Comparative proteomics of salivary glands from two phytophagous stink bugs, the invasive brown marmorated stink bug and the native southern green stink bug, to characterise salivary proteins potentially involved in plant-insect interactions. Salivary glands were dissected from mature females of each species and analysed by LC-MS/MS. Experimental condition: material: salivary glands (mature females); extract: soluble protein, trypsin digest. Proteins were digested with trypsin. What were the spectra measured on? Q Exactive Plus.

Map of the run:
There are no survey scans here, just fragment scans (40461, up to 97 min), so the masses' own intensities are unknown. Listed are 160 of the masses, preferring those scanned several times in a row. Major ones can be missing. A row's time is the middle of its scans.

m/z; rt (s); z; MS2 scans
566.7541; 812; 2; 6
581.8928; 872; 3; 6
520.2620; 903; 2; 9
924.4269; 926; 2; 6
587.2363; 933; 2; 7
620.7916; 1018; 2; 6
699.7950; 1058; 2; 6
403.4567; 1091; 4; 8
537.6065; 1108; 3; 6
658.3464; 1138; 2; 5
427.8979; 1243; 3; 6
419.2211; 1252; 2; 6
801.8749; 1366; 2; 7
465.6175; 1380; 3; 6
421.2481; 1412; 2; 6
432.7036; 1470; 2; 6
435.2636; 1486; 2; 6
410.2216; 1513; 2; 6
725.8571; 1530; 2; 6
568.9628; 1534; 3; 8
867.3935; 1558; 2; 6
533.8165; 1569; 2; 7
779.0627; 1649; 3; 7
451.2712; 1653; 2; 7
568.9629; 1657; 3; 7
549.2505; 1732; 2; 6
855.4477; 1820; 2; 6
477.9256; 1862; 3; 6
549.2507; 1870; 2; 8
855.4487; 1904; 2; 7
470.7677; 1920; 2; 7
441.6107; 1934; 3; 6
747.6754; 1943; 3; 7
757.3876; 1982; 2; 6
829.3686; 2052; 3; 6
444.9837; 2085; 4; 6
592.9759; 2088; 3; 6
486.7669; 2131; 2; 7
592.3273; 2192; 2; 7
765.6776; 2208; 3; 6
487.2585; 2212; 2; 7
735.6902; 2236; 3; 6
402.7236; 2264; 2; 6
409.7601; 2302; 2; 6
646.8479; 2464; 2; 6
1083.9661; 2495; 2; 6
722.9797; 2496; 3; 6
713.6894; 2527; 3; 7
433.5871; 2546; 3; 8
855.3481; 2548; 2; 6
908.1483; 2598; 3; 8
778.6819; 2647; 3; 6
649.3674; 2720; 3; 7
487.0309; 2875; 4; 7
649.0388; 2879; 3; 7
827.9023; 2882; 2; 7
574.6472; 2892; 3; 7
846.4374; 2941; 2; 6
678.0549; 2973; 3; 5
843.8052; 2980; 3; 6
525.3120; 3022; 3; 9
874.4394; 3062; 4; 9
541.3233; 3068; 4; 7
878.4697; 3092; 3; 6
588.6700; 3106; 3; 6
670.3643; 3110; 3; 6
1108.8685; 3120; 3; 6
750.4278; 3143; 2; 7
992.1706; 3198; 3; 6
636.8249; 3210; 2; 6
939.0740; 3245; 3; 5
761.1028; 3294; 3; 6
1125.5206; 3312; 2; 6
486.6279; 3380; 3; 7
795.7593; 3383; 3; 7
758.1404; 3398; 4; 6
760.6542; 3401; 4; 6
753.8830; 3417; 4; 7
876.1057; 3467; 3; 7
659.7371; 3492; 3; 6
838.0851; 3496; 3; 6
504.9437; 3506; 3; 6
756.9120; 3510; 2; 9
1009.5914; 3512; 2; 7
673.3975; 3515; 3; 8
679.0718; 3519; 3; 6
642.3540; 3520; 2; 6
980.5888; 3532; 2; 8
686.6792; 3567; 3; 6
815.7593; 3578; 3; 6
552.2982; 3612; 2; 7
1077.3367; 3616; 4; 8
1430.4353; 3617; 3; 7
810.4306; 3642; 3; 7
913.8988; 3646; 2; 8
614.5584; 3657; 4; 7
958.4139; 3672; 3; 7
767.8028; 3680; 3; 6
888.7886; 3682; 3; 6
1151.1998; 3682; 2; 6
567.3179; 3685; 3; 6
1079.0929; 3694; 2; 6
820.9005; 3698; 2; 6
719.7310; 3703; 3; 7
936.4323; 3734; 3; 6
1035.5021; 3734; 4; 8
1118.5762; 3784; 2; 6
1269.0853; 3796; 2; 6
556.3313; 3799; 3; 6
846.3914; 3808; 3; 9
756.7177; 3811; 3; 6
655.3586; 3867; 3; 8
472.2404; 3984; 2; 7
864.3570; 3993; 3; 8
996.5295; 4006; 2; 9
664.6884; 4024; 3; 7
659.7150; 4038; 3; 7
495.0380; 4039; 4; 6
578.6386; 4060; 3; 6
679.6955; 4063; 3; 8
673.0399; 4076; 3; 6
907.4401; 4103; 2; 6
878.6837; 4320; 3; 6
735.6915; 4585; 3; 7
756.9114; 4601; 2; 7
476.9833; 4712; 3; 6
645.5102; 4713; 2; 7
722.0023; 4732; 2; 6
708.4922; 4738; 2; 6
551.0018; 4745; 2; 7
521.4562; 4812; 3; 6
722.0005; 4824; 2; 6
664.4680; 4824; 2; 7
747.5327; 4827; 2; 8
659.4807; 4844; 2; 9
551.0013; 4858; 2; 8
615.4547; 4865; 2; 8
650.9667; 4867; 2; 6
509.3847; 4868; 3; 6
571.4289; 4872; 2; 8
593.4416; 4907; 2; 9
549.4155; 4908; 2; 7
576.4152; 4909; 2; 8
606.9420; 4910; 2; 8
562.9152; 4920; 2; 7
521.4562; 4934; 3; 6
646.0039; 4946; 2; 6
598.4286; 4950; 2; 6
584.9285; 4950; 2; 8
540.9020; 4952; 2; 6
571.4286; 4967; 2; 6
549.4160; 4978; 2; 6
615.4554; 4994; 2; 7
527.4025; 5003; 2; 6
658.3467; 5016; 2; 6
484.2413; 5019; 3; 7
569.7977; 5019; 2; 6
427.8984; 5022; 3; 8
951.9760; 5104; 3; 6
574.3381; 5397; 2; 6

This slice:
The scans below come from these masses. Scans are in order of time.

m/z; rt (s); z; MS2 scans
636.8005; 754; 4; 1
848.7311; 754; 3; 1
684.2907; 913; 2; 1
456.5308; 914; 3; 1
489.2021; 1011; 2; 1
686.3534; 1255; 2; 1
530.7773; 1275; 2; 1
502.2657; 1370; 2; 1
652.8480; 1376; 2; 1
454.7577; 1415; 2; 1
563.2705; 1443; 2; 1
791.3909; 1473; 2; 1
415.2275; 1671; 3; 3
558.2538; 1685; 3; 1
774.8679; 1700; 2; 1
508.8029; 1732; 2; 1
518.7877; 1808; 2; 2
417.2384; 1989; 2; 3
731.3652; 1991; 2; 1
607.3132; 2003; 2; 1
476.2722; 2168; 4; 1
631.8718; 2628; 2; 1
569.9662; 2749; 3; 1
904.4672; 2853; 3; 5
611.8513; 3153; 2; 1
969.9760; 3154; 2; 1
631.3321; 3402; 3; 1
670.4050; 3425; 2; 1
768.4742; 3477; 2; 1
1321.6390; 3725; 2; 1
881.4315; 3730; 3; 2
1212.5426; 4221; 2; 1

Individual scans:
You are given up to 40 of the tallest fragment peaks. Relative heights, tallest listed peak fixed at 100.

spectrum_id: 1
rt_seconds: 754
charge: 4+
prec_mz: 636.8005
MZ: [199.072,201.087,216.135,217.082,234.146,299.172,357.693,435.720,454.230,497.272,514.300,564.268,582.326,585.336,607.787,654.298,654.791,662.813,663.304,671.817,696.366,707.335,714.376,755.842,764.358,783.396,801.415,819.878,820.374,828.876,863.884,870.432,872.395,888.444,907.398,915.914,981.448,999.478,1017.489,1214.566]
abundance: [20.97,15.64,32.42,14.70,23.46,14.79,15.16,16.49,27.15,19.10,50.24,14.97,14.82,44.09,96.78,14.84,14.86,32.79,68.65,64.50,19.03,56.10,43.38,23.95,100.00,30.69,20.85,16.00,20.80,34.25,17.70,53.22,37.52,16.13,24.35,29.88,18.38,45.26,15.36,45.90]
Candidate peptides:
1) SKLNAAESSENAQSQESSNKGYSK 99%
Fragment matches:
mz,ion
764.358,y14^2
607.787,y11^2
663.304,y12-NH3^2
671.817,y12^2
707.335,y13^2
870.432,y8
514.300,b5
1214.566,y11
999.478,y9
585.336,b6
714.376,b7
872.395,y16^2
828.876,y15^2
662.813,y12-H2O^2
216.135,b2
783.396,y7
915.914,y17^2
454.230,y4
907.398,y17-NH3^2
755.842,y14-NH3^2
234.146,y2
199.072,internal ES-H2O
801.415,b8
820.374,y15-H2O^2 iso1
497.272,b5-NH3
696.366,y6
863.884,y16-NH3^2
435.720,y8^2
888.444,b9
819.878,y15-H2O^2
201.087,internal AE
1017.489,b10
357.693,b7^2
564.268,y10^2
582.326,y5
299.172,internal LNA
217.082,internal ES

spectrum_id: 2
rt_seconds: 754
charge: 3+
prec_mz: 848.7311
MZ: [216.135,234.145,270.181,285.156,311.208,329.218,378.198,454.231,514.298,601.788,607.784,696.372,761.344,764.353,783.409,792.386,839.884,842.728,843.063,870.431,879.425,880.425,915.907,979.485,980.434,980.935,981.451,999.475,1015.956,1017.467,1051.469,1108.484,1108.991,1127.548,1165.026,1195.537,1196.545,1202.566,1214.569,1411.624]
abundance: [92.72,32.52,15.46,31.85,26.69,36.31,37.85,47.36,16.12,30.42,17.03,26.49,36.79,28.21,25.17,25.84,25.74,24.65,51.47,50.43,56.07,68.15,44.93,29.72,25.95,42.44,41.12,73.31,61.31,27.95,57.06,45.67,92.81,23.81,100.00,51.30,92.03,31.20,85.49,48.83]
Same neutral mass as scan 1, at another charge and at about the same time. Recurring here: scan 1's y6, y7, y8, y9, y11, y11^2, y14^2 and y17^2.
Candidate peptides:
1) SKLNAAESSENAQSQESSNKGYSK 99%
Fragment matches:
mz,ion
1165.026,y22^2
1108.991,y21^2 iso1
216.135,b2
1196.545,y11-H2O
1214.569,y11
999.475,y9
1015.956,y19^2
1051.469,y20^2
843.063,prec-NH3^3
870.431,y8
454.231,y4
1108.484,y21^2
915.907,y17^2
980.935,y18^2 iso1
981.451,y9-H2O
329.218,b3
234.145,y2
1202.566,b12
601.788,b12^2
764.353,y14^2
1017.467,b10
311.208,b3-H2O
696.372,y6
980.434,y18^2
783.409,y7
842.728,prec-H2O^3
1127.548,y10
607.784,y11^2
514.298,b5

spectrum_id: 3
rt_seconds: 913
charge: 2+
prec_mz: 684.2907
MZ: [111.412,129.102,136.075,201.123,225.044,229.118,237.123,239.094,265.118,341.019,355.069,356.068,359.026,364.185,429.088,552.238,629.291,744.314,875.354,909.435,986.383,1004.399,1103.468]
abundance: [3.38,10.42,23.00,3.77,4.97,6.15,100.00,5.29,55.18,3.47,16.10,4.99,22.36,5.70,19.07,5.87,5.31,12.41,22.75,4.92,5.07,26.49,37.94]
Candidate peptides:
1) TYVEMDSHEEK 99%
Fragment matches:
mz,ion
237.123,a2
265.118,b2
1103.468,y9
1004.399,y8
136.075,imm Y
875.354,y7
744.314,y6
129.102,y1-H2O
229.118,internal VE
552.238,y9^2
364.185,b3
629.291,y5
986.383,y8-H2O
201.123,internal VE-CO

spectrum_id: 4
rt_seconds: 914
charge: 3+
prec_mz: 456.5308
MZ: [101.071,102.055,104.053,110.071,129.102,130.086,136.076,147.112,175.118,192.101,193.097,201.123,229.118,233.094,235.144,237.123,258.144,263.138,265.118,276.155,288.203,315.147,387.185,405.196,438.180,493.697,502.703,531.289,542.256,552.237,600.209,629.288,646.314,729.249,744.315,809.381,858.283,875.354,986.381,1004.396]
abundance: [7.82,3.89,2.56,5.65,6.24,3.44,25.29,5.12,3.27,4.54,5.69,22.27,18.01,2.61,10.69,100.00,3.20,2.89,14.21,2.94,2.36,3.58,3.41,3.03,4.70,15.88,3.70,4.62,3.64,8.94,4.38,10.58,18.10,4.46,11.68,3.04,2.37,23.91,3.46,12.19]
Same neutral mass as scan 3, at another charge and at about the same time. The peaks in common include that scan's b2, y5, y6, y7, y8 and y9^2.
Candidate peptides:
1) TYVEMDSHEEK 99%
Fragment matches:
mz,ion
237.123,a2
136.076,imm Y
875.354,y7
201.123,internal VE-CO
229.118,internal VE
493.697,y8-H2O^2
265.118,b2
1004.396,y8
744.315,y6
235.144,internal YV-CO
629.288,y5
552.237,y9^2
129.102,y1-H2O
110.071,imm H
147.112,y1
438.180,y7^2
102.055,imm E
502.703,y8^2
542.256,y4
315.147,y5^2
986.381,y8-H2O
130.086,y1-NH3
387.185,y3-H2O
258.144,y2-H2O
405.196,y3
276.155,y2
263.138,internal YV
104.053,imm M

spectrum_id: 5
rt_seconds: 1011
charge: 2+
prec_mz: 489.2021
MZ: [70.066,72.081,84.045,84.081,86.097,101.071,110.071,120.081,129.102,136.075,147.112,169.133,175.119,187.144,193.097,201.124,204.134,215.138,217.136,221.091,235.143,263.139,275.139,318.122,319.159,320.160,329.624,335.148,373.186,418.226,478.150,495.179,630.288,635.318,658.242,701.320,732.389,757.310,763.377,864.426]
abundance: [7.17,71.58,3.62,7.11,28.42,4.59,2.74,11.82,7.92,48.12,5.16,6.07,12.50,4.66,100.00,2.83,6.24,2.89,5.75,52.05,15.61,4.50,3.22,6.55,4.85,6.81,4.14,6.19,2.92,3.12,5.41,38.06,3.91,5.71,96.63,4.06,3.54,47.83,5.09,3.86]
Candidate peptides:
1) GYVYC[+57.0215]C[+57.0215]R 95%
Fragment matches:
mz,ion
193.097,a2
658.242,y4
72.081,imm V
221.091,b2
136.075,imm Y
757.310,y5
495.179,y3
235.143,internal YV-CO
175.119,y1
320.160,b3
318.122,y2-NH3
335.148,y2
478.150,y3-NH3
263.139,internal YV
329.624,y4^2

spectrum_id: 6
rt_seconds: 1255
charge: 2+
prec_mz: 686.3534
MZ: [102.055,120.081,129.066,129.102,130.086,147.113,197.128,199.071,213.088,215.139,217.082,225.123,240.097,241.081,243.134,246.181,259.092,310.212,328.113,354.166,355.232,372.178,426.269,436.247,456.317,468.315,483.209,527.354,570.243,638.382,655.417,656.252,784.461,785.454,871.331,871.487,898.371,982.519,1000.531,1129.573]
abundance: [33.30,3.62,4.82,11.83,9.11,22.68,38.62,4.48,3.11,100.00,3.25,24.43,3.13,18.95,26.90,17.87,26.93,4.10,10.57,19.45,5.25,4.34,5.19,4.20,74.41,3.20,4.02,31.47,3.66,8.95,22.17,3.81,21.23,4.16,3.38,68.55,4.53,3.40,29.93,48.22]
Candidate peptides:
1) EIEESEQAPIVK 99%
Fragment matches:
mz,ion
215.139,a2
456.317,y4
871.487,y8
1129.573,y10
102.055,a1
527.354,y5
1000.531,y9
259.092,internal EE
243.134,b2
225.123,b2-H2O
147.113,y1
655.417,y6
784.461,y7
354.166,b3-H2O
241.081,internal EE-H2O
246.181,y2
129.102,y1-H2O
130.086,y1-NH3
638.382,y6-NH3
898.371,b8-H2O
199.071,internal ES-H2O
372.178,b3
436.247,y8^2
310.212,internal PIV
483.209,b4-H2O
570.243,b5-H2O
982.519,y9-H2O
217.082,internal ES

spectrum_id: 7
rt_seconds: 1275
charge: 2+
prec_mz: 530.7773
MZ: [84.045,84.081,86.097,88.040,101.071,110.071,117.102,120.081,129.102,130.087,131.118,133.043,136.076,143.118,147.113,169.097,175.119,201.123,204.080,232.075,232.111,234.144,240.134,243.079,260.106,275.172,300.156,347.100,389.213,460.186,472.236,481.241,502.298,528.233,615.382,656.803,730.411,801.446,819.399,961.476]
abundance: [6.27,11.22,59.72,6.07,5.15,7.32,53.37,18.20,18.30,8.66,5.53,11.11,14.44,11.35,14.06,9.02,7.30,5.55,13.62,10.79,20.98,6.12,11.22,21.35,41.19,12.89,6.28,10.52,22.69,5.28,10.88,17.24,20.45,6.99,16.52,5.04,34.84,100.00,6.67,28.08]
Candidate peptides:
1) VC[+57.0215]ADLINGAK 99%
Fragment matches:
mz,ion
801.446,y8
86.097,imm L/I
260.106,b2
730.411,y7
961.476,y9
389.213,y4
232.111,a2
502.298,y5
129.102,y1-H2O
481.241,y9^2
615.382,y6
147.113,y1
204.080,internal C[+57.0215]A-CO
275.172,y3
84.081,imm K-NH3
133.043,imm C(cam)
472.236,y9-H2O^2
232.075,internal C[+57.0215]A
347.100,internal C[+57.0215]AD
130.087,y1-NH3
300.156,internal ADL
88.040,imm D
201.123,y2-NH3
460.186,internal C[+57.0215]ADL

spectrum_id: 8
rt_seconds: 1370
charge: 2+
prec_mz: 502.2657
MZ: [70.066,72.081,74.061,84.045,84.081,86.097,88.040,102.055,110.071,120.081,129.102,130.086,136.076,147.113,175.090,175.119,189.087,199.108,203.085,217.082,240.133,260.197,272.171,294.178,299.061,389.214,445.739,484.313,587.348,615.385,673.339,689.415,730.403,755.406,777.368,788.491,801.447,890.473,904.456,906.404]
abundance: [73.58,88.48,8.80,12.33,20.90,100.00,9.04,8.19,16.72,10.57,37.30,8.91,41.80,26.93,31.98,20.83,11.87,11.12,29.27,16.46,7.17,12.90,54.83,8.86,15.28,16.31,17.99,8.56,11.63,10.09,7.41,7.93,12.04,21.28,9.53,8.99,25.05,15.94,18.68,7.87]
Against scan 7, the neutral mass is about 57.02 Da lighter. Recurring here: that scan's y1, y4, y6, y7 and y8. Shifted by that mass: that scan's b2 to 203.085, y9 to 904.456.
Candidate peptides:
1) VCADLINGAK 99%
Fragment matches:
mz,ion
86.097,imm L/I
72.081,imm V
129.102,y1-H2O
175.090,a2
203.085,b2
147.113,y1
801.447,y8
84.081,imm K-NH3
904.456,y9
389.214,y4
730.403,y7
615.385,y6
88.040,imm D
130.086,y1-NH3

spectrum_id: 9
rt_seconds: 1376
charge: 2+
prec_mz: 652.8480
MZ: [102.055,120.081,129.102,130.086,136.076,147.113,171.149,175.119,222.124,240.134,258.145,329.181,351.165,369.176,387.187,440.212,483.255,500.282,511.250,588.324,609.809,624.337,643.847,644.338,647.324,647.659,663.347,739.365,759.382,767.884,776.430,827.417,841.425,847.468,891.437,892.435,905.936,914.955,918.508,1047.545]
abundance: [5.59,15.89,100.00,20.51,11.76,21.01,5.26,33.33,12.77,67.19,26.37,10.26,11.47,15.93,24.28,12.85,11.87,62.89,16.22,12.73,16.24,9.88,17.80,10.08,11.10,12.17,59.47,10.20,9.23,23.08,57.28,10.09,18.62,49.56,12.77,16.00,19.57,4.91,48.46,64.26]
Candidate peptides:
1) EKEAALYPIDR 99%
Fragment matches:
mz,ion
240.134,b2-H2O
1047.545,y9
500.282,y4
663.347,y5
776.430,y6
847.468,y7
918.508,y8
175.119,y1
258.145,b2
387.187,b3
643.847,prec-H2O^2
511.250,b5-H2O
369.176,b3-H2O
440.212,b4-H2O
588.324,y10^2
483.255,y4-NH3
136.076,imm Y
329.181,internal KEA
644.338,prec-NH3^2
624.337,b6-H2O
102.055,a1

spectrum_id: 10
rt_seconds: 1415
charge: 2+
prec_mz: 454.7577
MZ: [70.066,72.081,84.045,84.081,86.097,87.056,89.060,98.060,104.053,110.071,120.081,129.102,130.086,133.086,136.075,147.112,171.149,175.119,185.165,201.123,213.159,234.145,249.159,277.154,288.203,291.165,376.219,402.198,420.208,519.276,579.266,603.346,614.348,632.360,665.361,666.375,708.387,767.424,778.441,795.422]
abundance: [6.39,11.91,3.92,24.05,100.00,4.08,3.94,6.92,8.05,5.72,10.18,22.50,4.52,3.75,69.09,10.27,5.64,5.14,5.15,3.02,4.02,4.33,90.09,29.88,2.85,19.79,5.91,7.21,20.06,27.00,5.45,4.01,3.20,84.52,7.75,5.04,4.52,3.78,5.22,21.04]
Candidate peptides:
1) LYLVEGSK 99%
Fragment matches:
mz,ion
86.097,imm L/I
249.159,a2
632.360,y6
136.075,imm Y
277.154,b2
519.276,y5
84.081,imm K-NH3
129.102,y1-H2O
795.422,y7
420.208,y4
291.165,y3
72.081,imm V
147.112,y1
402.198,y4-H2O
376.219,internal YLV
185.165,internal LV-CO
130.086,y1-NH3
234.145,y2
213.159,internal LV
84.045,imm E-H2O
614.348,y6-H2O

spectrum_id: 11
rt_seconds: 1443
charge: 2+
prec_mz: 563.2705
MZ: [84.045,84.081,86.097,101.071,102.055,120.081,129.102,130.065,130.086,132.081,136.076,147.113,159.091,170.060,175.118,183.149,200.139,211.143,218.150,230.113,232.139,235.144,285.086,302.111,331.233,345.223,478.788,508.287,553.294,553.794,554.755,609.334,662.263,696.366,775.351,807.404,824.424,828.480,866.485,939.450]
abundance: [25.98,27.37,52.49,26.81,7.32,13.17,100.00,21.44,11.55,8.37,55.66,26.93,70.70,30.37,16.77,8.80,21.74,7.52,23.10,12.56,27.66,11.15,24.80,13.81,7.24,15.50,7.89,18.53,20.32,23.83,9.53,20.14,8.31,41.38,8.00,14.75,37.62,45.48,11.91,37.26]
Candidate peptides:
1) WDQSTYIGR 99%
Fragment matches:
mz,ion
159.091,imm W
136.076,imm Y
86.097,imm L/I
696.366,y6
824.424,y7
939.450,y8
232.139,y2
101.071,imm Q
84.045,imm Q-NH3
609.334,y5
508.287,y4
175.118,y1
345.223,y3
807.404,y7-NH3
302.111,b2
554.755,prec-NH3^2

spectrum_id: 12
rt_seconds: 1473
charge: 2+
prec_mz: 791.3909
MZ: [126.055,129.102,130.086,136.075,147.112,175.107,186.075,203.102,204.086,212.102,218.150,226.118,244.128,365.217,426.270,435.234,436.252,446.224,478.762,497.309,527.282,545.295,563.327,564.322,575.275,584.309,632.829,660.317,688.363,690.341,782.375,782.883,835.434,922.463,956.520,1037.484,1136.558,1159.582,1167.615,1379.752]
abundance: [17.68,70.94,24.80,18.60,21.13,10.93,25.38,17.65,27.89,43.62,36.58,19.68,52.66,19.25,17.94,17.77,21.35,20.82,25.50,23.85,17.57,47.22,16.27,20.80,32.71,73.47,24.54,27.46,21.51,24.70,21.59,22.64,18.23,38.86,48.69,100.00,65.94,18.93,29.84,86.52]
Candidate peptides:
1) TTDKVDSFLNNEAK 99%
Fragment matches:
mz,ion
1037.484,y9
129.102,y1-H2O
1136.558,y10
244.128,internal DK
545.295,b5
922.463,y8
218.150,y2
575.275,y5
660.317,b6
130.086,y1-NH3
690.341,y12^2
632.829,y11^2
782.883,prec-NH3^2
782.375,prec-H2O^2
688.363,y6
147.112,y1
446.224,b4
835.434,y7
203.102,b2
527.282,b5-H2O
175.107,a2

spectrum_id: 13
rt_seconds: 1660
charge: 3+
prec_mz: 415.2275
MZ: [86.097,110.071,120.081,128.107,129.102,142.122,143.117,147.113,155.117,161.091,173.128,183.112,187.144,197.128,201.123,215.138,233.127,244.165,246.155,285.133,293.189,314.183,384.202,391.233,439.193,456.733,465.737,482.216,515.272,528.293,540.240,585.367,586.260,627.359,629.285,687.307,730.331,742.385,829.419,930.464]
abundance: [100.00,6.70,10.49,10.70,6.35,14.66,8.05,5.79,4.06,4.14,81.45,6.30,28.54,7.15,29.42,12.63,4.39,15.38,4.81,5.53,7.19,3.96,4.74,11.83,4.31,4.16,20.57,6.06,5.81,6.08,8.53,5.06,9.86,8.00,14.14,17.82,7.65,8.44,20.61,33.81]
Candidate peptides:
1) ITVTSDVHFPK 99%
Fragment matches:
mz,ion
86.097,imm L/I
173.128,internal TV-CO
930.464,y8
201.123,internal TV
187.144,a2
829.419,y7
465.737,y8^2
244.165,y2
215.138,b2
391.233,y3
120.081,imm F
742.385,y6
627.359,y5
197.128,b2-H2O
110.071,imm H
129.102,y1-H2O
183.112,internal TV-H2O
528.293,y4
515.272,y9^2
147.113,y1
285.133,internal HF
384.202,internal VHF
439.193,internal SDVH
456.733,y8-H2O^2
314.183,y5^2

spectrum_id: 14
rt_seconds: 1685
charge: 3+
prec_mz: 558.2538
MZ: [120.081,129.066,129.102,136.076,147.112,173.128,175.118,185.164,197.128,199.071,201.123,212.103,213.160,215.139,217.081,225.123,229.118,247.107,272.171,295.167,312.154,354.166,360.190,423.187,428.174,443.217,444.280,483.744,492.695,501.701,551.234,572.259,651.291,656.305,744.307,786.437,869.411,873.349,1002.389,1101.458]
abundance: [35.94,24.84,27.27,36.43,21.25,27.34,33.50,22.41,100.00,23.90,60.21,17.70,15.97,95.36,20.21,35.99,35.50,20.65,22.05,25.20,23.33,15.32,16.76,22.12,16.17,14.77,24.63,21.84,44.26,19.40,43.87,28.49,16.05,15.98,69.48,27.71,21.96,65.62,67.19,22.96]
Candidate peptides:
1) EIESLVEEGDEMHR 99%
Fragment matches:
mz,ion
215.139,a2
744.307,y6
1002.389,y8
873.349,y7
201.123,internal SL
492.695,y8-H2O^2
551.234,y9^2
225.123,b2-H2O
229.118,internal VE
175.118,y1
572.259,y4
173.128,internal SL-CO
199.071,internal ES-H2O
1101.458,y9
185.164,internal LV-CO
217.081,internal ES
501.701,y8^2
428.174,y7-H2O^2
651.291,y11^2
213.160,internal LV
354.166,b3-H2O
443.217,y3

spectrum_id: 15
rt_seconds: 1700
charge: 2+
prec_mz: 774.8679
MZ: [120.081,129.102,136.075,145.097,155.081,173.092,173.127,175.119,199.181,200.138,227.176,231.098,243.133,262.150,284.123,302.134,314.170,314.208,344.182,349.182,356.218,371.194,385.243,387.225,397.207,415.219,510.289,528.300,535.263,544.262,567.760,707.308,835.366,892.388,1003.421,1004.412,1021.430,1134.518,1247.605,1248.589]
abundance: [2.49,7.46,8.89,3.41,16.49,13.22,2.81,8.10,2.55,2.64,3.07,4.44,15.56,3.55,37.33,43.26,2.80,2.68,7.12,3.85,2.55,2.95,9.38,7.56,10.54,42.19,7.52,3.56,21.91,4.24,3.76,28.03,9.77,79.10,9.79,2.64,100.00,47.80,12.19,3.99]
Candidate peptides:
1) ATELIEGQGDWSSR 99%
Fragment matches:
mz,ion
1021.430,y9
892.388,y8
1134.518,y10
302.134,b3
415.219,b4
284.123,b3-H2O
707.308,y6
535.263,y4
155.081,b2-H2O
243.133,internal EL
173.092,b2
1247.605,y11
397.207,b4-H2O
1003.421,y9-H2O
835.366,y7
175.119,y1
387.225,a4
510.289,b5-H2O
344.182,internal TEL
231.098,internal TE
349.182,y3
567.760,y10^2
528.300,b5
262.150,y2
145.097,a2
227.176,internal LI
1004.412,y9-NH3
199.181,internal LI-CO
356.218,internal ELI

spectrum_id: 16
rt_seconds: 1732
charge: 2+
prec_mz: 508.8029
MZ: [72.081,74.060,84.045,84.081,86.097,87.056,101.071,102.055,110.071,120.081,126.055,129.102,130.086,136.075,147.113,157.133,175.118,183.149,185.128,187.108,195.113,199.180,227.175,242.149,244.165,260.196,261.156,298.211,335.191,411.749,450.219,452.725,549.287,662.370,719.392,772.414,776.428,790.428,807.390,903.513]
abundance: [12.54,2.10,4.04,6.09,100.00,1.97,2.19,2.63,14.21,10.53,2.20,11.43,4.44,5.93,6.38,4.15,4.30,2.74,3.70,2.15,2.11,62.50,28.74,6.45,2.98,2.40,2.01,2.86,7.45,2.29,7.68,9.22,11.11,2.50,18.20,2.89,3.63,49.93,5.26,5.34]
Candidate peptides:
1) LLAGIVDTSK 99%
Fragment matches:
mz,ion
86.097,imm L/I
199.180,a2
790.428,y8
227.175,b2
719.392,y7
72.081,imm V
129.102,y1-H2O
549.287,y5
450.219,y4
335.191,y3
242.149,internal LAG
147.113,y1
84.081,imm K-NH3
903.513,y9
130.086,y1-NH3
157.133,internal LA-CO
185.128,internal LA
772.414,y8-H2O
298.211,b3
662.370,y6
74.060,imm T

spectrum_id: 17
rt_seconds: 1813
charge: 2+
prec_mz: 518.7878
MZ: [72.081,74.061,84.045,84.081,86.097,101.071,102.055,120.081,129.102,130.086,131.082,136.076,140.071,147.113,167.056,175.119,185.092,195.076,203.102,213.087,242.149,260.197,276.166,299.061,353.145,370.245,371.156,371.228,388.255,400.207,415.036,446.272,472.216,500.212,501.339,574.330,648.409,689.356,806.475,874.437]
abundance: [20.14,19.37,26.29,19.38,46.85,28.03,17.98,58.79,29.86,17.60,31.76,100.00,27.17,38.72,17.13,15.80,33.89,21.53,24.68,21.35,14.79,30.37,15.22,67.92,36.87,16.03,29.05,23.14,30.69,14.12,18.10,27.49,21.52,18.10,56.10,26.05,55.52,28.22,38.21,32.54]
Candidate peptides:
1) ETGTFIQLK 99%
Fragment matches:
mz,ion
120.081,imm F
501.339,y4
648.409,y5
86.097,imm L/I
147.113,y1
806.475,y7
388.255,y3
260.197,y2
129.102,y1-H2O
371.156,b4-H2O
101.071,imm Q
84.045,imm E-H2O
203.102,a2
371.228,y3-NH3
213.087,b2-H2O
84.081,imm K-NH3
74.061,imm T
102.055,a1
130.086,y1-NH3
370.245,y3-H2O
242.149,internal IQ

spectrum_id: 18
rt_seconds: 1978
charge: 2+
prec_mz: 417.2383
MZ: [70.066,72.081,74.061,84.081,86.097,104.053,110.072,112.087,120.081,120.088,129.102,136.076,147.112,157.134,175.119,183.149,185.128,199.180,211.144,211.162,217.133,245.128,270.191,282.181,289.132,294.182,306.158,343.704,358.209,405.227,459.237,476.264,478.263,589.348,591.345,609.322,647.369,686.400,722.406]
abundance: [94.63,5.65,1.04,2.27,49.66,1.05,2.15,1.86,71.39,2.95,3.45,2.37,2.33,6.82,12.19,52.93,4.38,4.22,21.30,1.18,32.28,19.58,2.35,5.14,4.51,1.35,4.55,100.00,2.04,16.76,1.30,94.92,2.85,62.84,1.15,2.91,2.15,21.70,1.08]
Candidate peptides:
1) FPIAVMR 99%
Fragment matches:
mz,ion
343.704,y6^2
476.264,y4
70.066,imm P
120.081,imm F
589.348,y5
183.149,internal PI-CO
86.097,imm L/I
217.133,a2
686.400,y6
211.144,internal PI
245.128,b2
405.227,y3
175.119,y1
157.134,internal IA-CO
72.081,imm V
282.181,internal PIA
306.158,y2
289.132,y2-NH3
185.128,internal IA
358.209,b3
112.087,imm R-NH3
459.237,y4-NH3
104.053,imm M

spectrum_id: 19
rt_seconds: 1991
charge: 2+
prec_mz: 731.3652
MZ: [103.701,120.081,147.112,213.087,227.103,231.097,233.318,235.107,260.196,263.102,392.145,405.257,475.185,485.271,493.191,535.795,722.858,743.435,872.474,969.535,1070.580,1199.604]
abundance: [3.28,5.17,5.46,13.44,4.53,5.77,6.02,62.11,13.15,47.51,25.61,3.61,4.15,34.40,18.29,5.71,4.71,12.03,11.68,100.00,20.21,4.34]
Candidate peptides:
1) DFETPEGANQILK 99%
Fragment matches:
mz,ion
969.535,y9
235.107,a2
263.102,b2
485.271,y9^2
392.145,b3
1070.580,y10
493.191,b4
213.087,internal ET-H2O
260.196,y2
743.435,y7
872.474,y8
231.097,internal ET
535.795,y10^2
147.112,y1
120.081,imm F
227.103,internal PE
475.185,b4-H2O

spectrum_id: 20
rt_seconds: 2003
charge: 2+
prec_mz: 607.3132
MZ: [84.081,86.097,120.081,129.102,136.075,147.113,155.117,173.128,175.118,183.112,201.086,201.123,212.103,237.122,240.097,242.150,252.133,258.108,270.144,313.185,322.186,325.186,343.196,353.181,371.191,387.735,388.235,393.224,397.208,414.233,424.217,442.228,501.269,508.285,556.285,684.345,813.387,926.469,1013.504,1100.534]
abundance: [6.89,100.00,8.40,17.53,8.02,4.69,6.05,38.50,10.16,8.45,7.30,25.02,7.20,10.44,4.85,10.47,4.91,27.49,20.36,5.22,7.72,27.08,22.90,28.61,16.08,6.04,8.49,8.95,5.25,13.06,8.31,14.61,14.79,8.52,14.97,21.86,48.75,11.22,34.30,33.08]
Candidate peptides: no confident match

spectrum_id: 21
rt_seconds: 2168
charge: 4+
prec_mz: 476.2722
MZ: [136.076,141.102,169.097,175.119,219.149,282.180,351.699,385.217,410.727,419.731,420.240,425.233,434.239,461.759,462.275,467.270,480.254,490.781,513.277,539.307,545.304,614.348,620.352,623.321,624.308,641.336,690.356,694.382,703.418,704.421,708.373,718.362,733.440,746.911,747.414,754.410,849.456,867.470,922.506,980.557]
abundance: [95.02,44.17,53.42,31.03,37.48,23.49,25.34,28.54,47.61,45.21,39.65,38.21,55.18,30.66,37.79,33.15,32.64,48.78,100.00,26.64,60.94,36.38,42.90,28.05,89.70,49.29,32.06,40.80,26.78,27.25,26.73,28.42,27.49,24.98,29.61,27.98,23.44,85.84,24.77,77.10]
Candidate peptides:
1) PALLHSTFIPALQGAHTK 99%
Fragment matches:
mz,ion
513.277,y5
624.308,y6-NH3
867.470,b8
980.557,b9
434.239,b8^2
169.097,b2
641.336,y6
490.781,b9^2
141.102,a2
425.233,b8-H2O^2
461.759,y9^2
385.217,y3
623.321,y6-H2O
539.307,b10^2
351.699,b7-H2O^2
922.506,y9
282.180,b3
849.456,b8-H2O

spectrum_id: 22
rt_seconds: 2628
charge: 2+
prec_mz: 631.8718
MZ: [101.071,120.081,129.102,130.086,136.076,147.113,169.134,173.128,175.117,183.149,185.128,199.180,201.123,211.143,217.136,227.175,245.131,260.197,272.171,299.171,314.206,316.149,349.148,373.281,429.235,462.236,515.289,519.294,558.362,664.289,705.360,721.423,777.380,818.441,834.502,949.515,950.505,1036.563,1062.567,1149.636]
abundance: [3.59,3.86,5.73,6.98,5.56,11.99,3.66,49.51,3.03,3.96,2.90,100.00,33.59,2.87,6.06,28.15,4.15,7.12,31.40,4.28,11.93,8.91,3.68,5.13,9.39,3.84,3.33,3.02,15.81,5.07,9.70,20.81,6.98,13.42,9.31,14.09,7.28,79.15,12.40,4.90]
Candidate peptides:
1) LISDLYGQLIK 99%
Fragment matches:
mz,ion
199.180,a2
1036.563,y9
227.175,b2
721.423,y6
558.362,y5
147.113,y1
314.206,b3
429.235,b4
834.502,y7
316.149,internal ISD
260.197,y2
130.086,y1-NH3
129.102,y1-H2O
136.076,imm Y
373.281,y3
1149.636,y10
299.171,internal GQL
462.236,internal LYGQ
349.148,internal YGQ
101.071,imm Q
Probable co-eluting peptide: TVLMLADQMIK, 2+, precursor 631.85. Ions: b2 201.123, y4 519.294, y6 705.360, y7 818.441, y9 1062.567

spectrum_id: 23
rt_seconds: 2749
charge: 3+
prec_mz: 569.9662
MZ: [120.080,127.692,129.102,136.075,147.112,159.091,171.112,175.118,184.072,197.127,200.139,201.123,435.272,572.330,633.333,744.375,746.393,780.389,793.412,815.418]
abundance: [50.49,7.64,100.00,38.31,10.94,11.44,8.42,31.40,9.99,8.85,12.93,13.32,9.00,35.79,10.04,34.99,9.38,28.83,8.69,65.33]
Candidate peptides:
1) KIEFDFLAGDHFIR 99%
Fragment matches:
mz,ion
815.418,y7
120.080,imm F
572.330,y4
744.375,y6
175.118,y1
780.389,b6
633.333,b5
435.272,y3

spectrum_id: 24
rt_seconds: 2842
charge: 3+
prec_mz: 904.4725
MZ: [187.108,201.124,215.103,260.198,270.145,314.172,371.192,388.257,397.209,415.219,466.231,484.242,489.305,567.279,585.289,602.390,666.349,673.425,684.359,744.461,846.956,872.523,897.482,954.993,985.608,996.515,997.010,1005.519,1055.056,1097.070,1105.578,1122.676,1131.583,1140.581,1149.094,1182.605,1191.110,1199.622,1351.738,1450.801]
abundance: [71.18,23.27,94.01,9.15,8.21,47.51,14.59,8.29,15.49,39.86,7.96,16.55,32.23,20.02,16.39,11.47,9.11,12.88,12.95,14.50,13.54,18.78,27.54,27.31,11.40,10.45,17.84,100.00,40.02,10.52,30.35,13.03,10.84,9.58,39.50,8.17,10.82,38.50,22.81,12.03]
Candidate peptides: none found

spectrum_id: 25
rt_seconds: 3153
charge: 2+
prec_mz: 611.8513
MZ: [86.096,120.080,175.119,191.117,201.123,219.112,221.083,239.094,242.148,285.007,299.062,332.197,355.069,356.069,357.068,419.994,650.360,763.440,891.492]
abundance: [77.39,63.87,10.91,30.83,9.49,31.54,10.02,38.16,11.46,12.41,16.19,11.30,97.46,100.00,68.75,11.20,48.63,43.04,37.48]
Candidate peptides:
1) FALQIFNLTR 90%
Fragment matches:
mz,ion
86.096,imm L/I
120.080,imm F
650.360,y5
763.440,y6
891.492,y7
219.112,b2
191.117,a2
242.148,internal LQ
332.197,b3
175.119,y1

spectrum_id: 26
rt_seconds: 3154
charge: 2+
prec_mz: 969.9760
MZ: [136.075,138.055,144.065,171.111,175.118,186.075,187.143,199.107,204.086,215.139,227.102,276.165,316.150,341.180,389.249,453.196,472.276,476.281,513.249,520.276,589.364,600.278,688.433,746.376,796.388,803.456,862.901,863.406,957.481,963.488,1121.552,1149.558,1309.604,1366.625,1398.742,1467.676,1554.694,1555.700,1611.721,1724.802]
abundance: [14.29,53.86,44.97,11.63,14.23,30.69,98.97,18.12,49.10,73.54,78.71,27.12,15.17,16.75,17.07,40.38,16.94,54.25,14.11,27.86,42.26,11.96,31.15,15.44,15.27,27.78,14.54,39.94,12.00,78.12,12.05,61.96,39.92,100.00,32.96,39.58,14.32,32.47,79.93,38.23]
Candidate peptides:
1) TILGSTGC[+57.0215]WC[+57.0215]DVLSLTR 99%
Fragment matches:
mz,ion
1366.625,y11
187.143,a2
1611.721,y14
963.488,y8
215.139,b2
1149.558,y9
476.281,y4
589.364,y5
1309.604,y10
1467.676,y12
1724.802,y15
688.433,y6
803.456,y7
276.165,y2
389.249,y3
472.276,b5
862.901,y15^2
1554.694,y13
175.118,y1
171.111,internal LG

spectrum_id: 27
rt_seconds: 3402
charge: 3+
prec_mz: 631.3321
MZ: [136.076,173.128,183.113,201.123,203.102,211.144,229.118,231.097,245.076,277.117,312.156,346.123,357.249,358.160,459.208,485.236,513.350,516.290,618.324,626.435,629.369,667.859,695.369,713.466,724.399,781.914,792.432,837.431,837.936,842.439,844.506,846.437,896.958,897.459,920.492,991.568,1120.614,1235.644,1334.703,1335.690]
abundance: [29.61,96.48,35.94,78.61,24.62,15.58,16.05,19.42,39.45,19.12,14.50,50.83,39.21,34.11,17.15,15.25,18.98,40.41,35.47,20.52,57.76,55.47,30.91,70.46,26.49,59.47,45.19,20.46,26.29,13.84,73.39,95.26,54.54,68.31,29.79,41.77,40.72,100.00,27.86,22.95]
Candidate peptides:
1) VTEDLVDEFMSLRPLK 99%
Fragment matches:
mz,ion
1235.644,y10
173.128,a2
846.437,y14^2
201.123,b2
844.506,y7
713.466,y6
897.459,y15^2 iso1
781.914,y13^2
667.859,y11^2
896.958,y15^2
346.123,internal TED
991.568,y8
1120.614,y9
245.076,internal ED
357.249,y3
183.113,b2-H2O
618.324,y10^2
358.160,internal EDL
1334.703,y11
724.399,y12^2
837.936,y14-H2O^2 iso1
203.102,internal TE-CO
626.435,y5
837.431,y14-H2O^2
231.097,internal TE
277.117,internal EF
513.350,y4
459.208,internal TEDL
229.118,internal DL
211.144,internal PL
312.156,b3-H2O

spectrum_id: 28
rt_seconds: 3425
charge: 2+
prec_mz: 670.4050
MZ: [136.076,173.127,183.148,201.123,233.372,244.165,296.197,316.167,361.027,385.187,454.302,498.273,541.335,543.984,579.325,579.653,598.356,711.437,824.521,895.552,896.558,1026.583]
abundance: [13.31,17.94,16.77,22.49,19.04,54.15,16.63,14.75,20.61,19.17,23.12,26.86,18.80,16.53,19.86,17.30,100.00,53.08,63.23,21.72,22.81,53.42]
Candidate peptides:
1) LSIMAILGSPLPK 99%
Fragment matches:
mz,ion
598.356,y6
824.521,y8
244.165,y2
1026.583,y10
711.437,y7
498.273,b5-H2O
454.302,y4
896.558,y9 iso1
201.123,b2
895.552,y9
541.335,y5
173.127,a2
296.197,b3-H2O
316.167,internal IMA

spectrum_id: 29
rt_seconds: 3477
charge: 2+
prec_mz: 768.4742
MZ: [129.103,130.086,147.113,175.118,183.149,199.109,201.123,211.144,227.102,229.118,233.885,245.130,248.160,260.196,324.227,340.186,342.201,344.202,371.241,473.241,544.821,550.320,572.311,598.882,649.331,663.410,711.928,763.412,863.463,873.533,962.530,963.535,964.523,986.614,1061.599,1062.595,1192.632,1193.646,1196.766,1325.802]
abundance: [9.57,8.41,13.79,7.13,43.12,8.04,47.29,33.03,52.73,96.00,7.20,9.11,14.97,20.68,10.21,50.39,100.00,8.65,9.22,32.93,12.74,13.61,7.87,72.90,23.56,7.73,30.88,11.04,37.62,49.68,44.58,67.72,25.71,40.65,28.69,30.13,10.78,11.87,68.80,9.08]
Candidate peptides:
1) IPEPILGTITAAVLK 99%
Fragment matches:
mz,ion
598.882,y12^2
1196.766,y12
340.186,b3
873.533,y9
183.149,a2
986.614,y10
211.144,b2
711.928,y14^2
260.196,y2
147.113,y1
550.320,b5
324.227,internal PIL
129.103,y1-H2O
1325.802,y13
130.086,y1-NH3
663.410,b6
Probable co-eluting peptide: DLLMVVTLC[+57.0215]QLTK, 2+, precursor 767.42. Ions: b2 229.118, y2 248.160, b3 342.201, b4 473.241, b5 572.311, y5 649.331, y7 863.463, y8 962.530, y9 1061.599, y10 1192.632

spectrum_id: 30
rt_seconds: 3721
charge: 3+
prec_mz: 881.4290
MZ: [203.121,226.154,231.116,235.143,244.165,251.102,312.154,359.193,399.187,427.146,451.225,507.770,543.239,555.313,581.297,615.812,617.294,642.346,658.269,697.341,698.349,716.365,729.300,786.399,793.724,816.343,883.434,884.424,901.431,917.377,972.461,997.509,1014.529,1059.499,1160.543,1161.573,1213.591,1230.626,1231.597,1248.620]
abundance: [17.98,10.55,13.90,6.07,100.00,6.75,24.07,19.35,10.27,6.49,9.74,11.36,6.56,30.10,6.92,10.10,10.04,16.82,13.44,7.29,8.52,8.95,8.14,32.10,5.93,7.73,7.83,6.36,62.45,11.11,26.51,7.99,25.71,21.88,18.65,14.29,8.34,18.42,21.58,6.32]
Candidate peptides:
1) MVGTEVVNAIFSYATSADGSSPVDPK 99%
Fragment matches:
mz,ion
244.165,y2
786.399,y8
555.313,y5
972.461,y10
1014.529,b10
312.154,internal PVD
1059.499,y11
359.193,y3
1160.543,y12
1230.626,b12-H2O
203.121,a2
642.346,y6
231.116,b2
226.154,y2-H2O
399.187,internal SPVD
617.294,b6
716.365,b7
698.349,b7-H2O
997.509,b10-NH3
883.434,b9-H2O
251.102,internal SY
884.424,b9-NH3
1248.620,b12

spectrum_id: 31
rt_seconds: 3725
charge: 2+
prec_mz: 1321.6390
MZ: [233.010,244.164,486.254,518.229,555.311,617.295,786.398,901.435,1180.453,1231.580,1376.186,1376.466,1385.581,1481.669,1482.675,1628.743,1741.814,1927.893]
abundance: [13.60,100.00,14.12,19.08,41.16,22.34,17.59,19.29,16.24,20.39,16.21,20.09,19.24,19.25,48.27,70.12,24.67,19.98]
The same neutral mass as scan 30, in a different charge state and at about the same time. The peaks in common include that scan's b6, y2, y5 and y8.
Candidate peptides:
1) MVGTEVVNAIFSYATSADGSSPVDPK 90%
Fragment matches:
mz,ion
244.164,y2
1628.743,y16
555.311,y5
617.295,b6
1231.580,y13
901.435,b9
1481.669,y15
518.229,b5
786.398,y8

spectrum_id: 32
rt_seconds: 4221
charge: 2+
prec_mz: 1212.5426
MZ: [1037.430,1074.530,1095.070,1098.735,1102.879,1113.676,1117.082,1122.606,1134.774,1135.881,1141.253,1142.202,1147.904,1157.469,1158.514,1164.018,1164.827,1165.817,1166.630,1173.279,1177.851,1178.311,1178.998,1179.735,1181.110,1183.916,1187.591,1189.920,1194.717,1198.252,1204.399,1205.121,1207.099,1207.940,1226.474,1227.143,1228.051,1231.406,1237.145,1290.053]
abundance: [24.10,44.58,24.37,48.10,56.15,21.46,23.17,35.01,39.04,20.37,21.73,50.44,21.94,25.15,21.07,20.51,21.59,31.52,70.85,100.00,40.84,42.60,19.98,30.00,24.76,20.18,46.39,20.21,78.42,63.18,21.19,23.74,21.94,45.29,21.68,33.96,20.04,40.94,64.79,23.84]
Candidate peptides: none found

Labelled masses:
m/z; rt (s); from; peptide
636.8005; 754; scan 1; SKLNAAESSENAQSQESSNKGYSK
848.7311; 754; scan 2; SKLNAAESSENAQSQESSNKGYSK
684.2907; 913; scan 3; TYVEMDSHEEK
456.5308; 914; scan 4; TYVEMDSHEEK
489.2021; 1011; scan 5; GYVYC[+57.0215]C[+57.0215]R
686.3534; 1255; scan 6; EIEESEQAPIVK
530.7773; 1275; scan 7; VC[+57.0215]ADLINGAK
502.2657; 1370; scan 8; VCADLINGAK
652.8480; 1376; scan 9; EKEAALYPIDR
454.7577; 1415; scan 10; LYLVEGSK
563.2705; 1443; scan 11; WDQSTYIGR
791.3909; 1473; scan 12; TTDKVDSFLNNEAK
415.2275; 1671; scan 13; ITVTSDVHFPK
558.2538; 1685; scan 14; EIESLVEEGDEMHR
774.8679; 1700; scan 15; ATELIEGQGDWSSR
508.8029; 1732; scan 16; LLAGIVDTSK
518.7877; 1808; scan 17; ETGTFIQLK
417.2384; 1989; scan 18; FPIAVMR
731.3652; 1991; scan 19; DFETPEGANQILK
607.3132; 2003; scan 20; unknown
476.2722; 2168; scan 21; PALLHSTFIPALQGAHTK
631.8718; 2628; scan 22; LISDLYGQLIK
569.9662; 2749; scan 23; KIEFDFLAGDHFIR
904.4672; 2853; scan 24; unknown
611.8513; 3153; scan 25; FALQIFNLTR
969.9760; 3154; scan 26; TILGSTGC[+57.0215]WC[+57.0215]DVLSLTR
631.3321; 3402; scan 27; VTEDLVDEFMSLRPLK
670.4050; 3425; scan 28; LSIMAILGSPLPK
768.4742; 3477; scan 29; IPEPILGTITAAVLK
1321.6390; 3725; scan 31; MVGTEVVNAIFSYATSADGSSPVDPK
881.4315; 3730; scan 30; MVGTEVVNAIFSYATSADGSSPVDPK
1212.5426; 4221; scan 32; unknown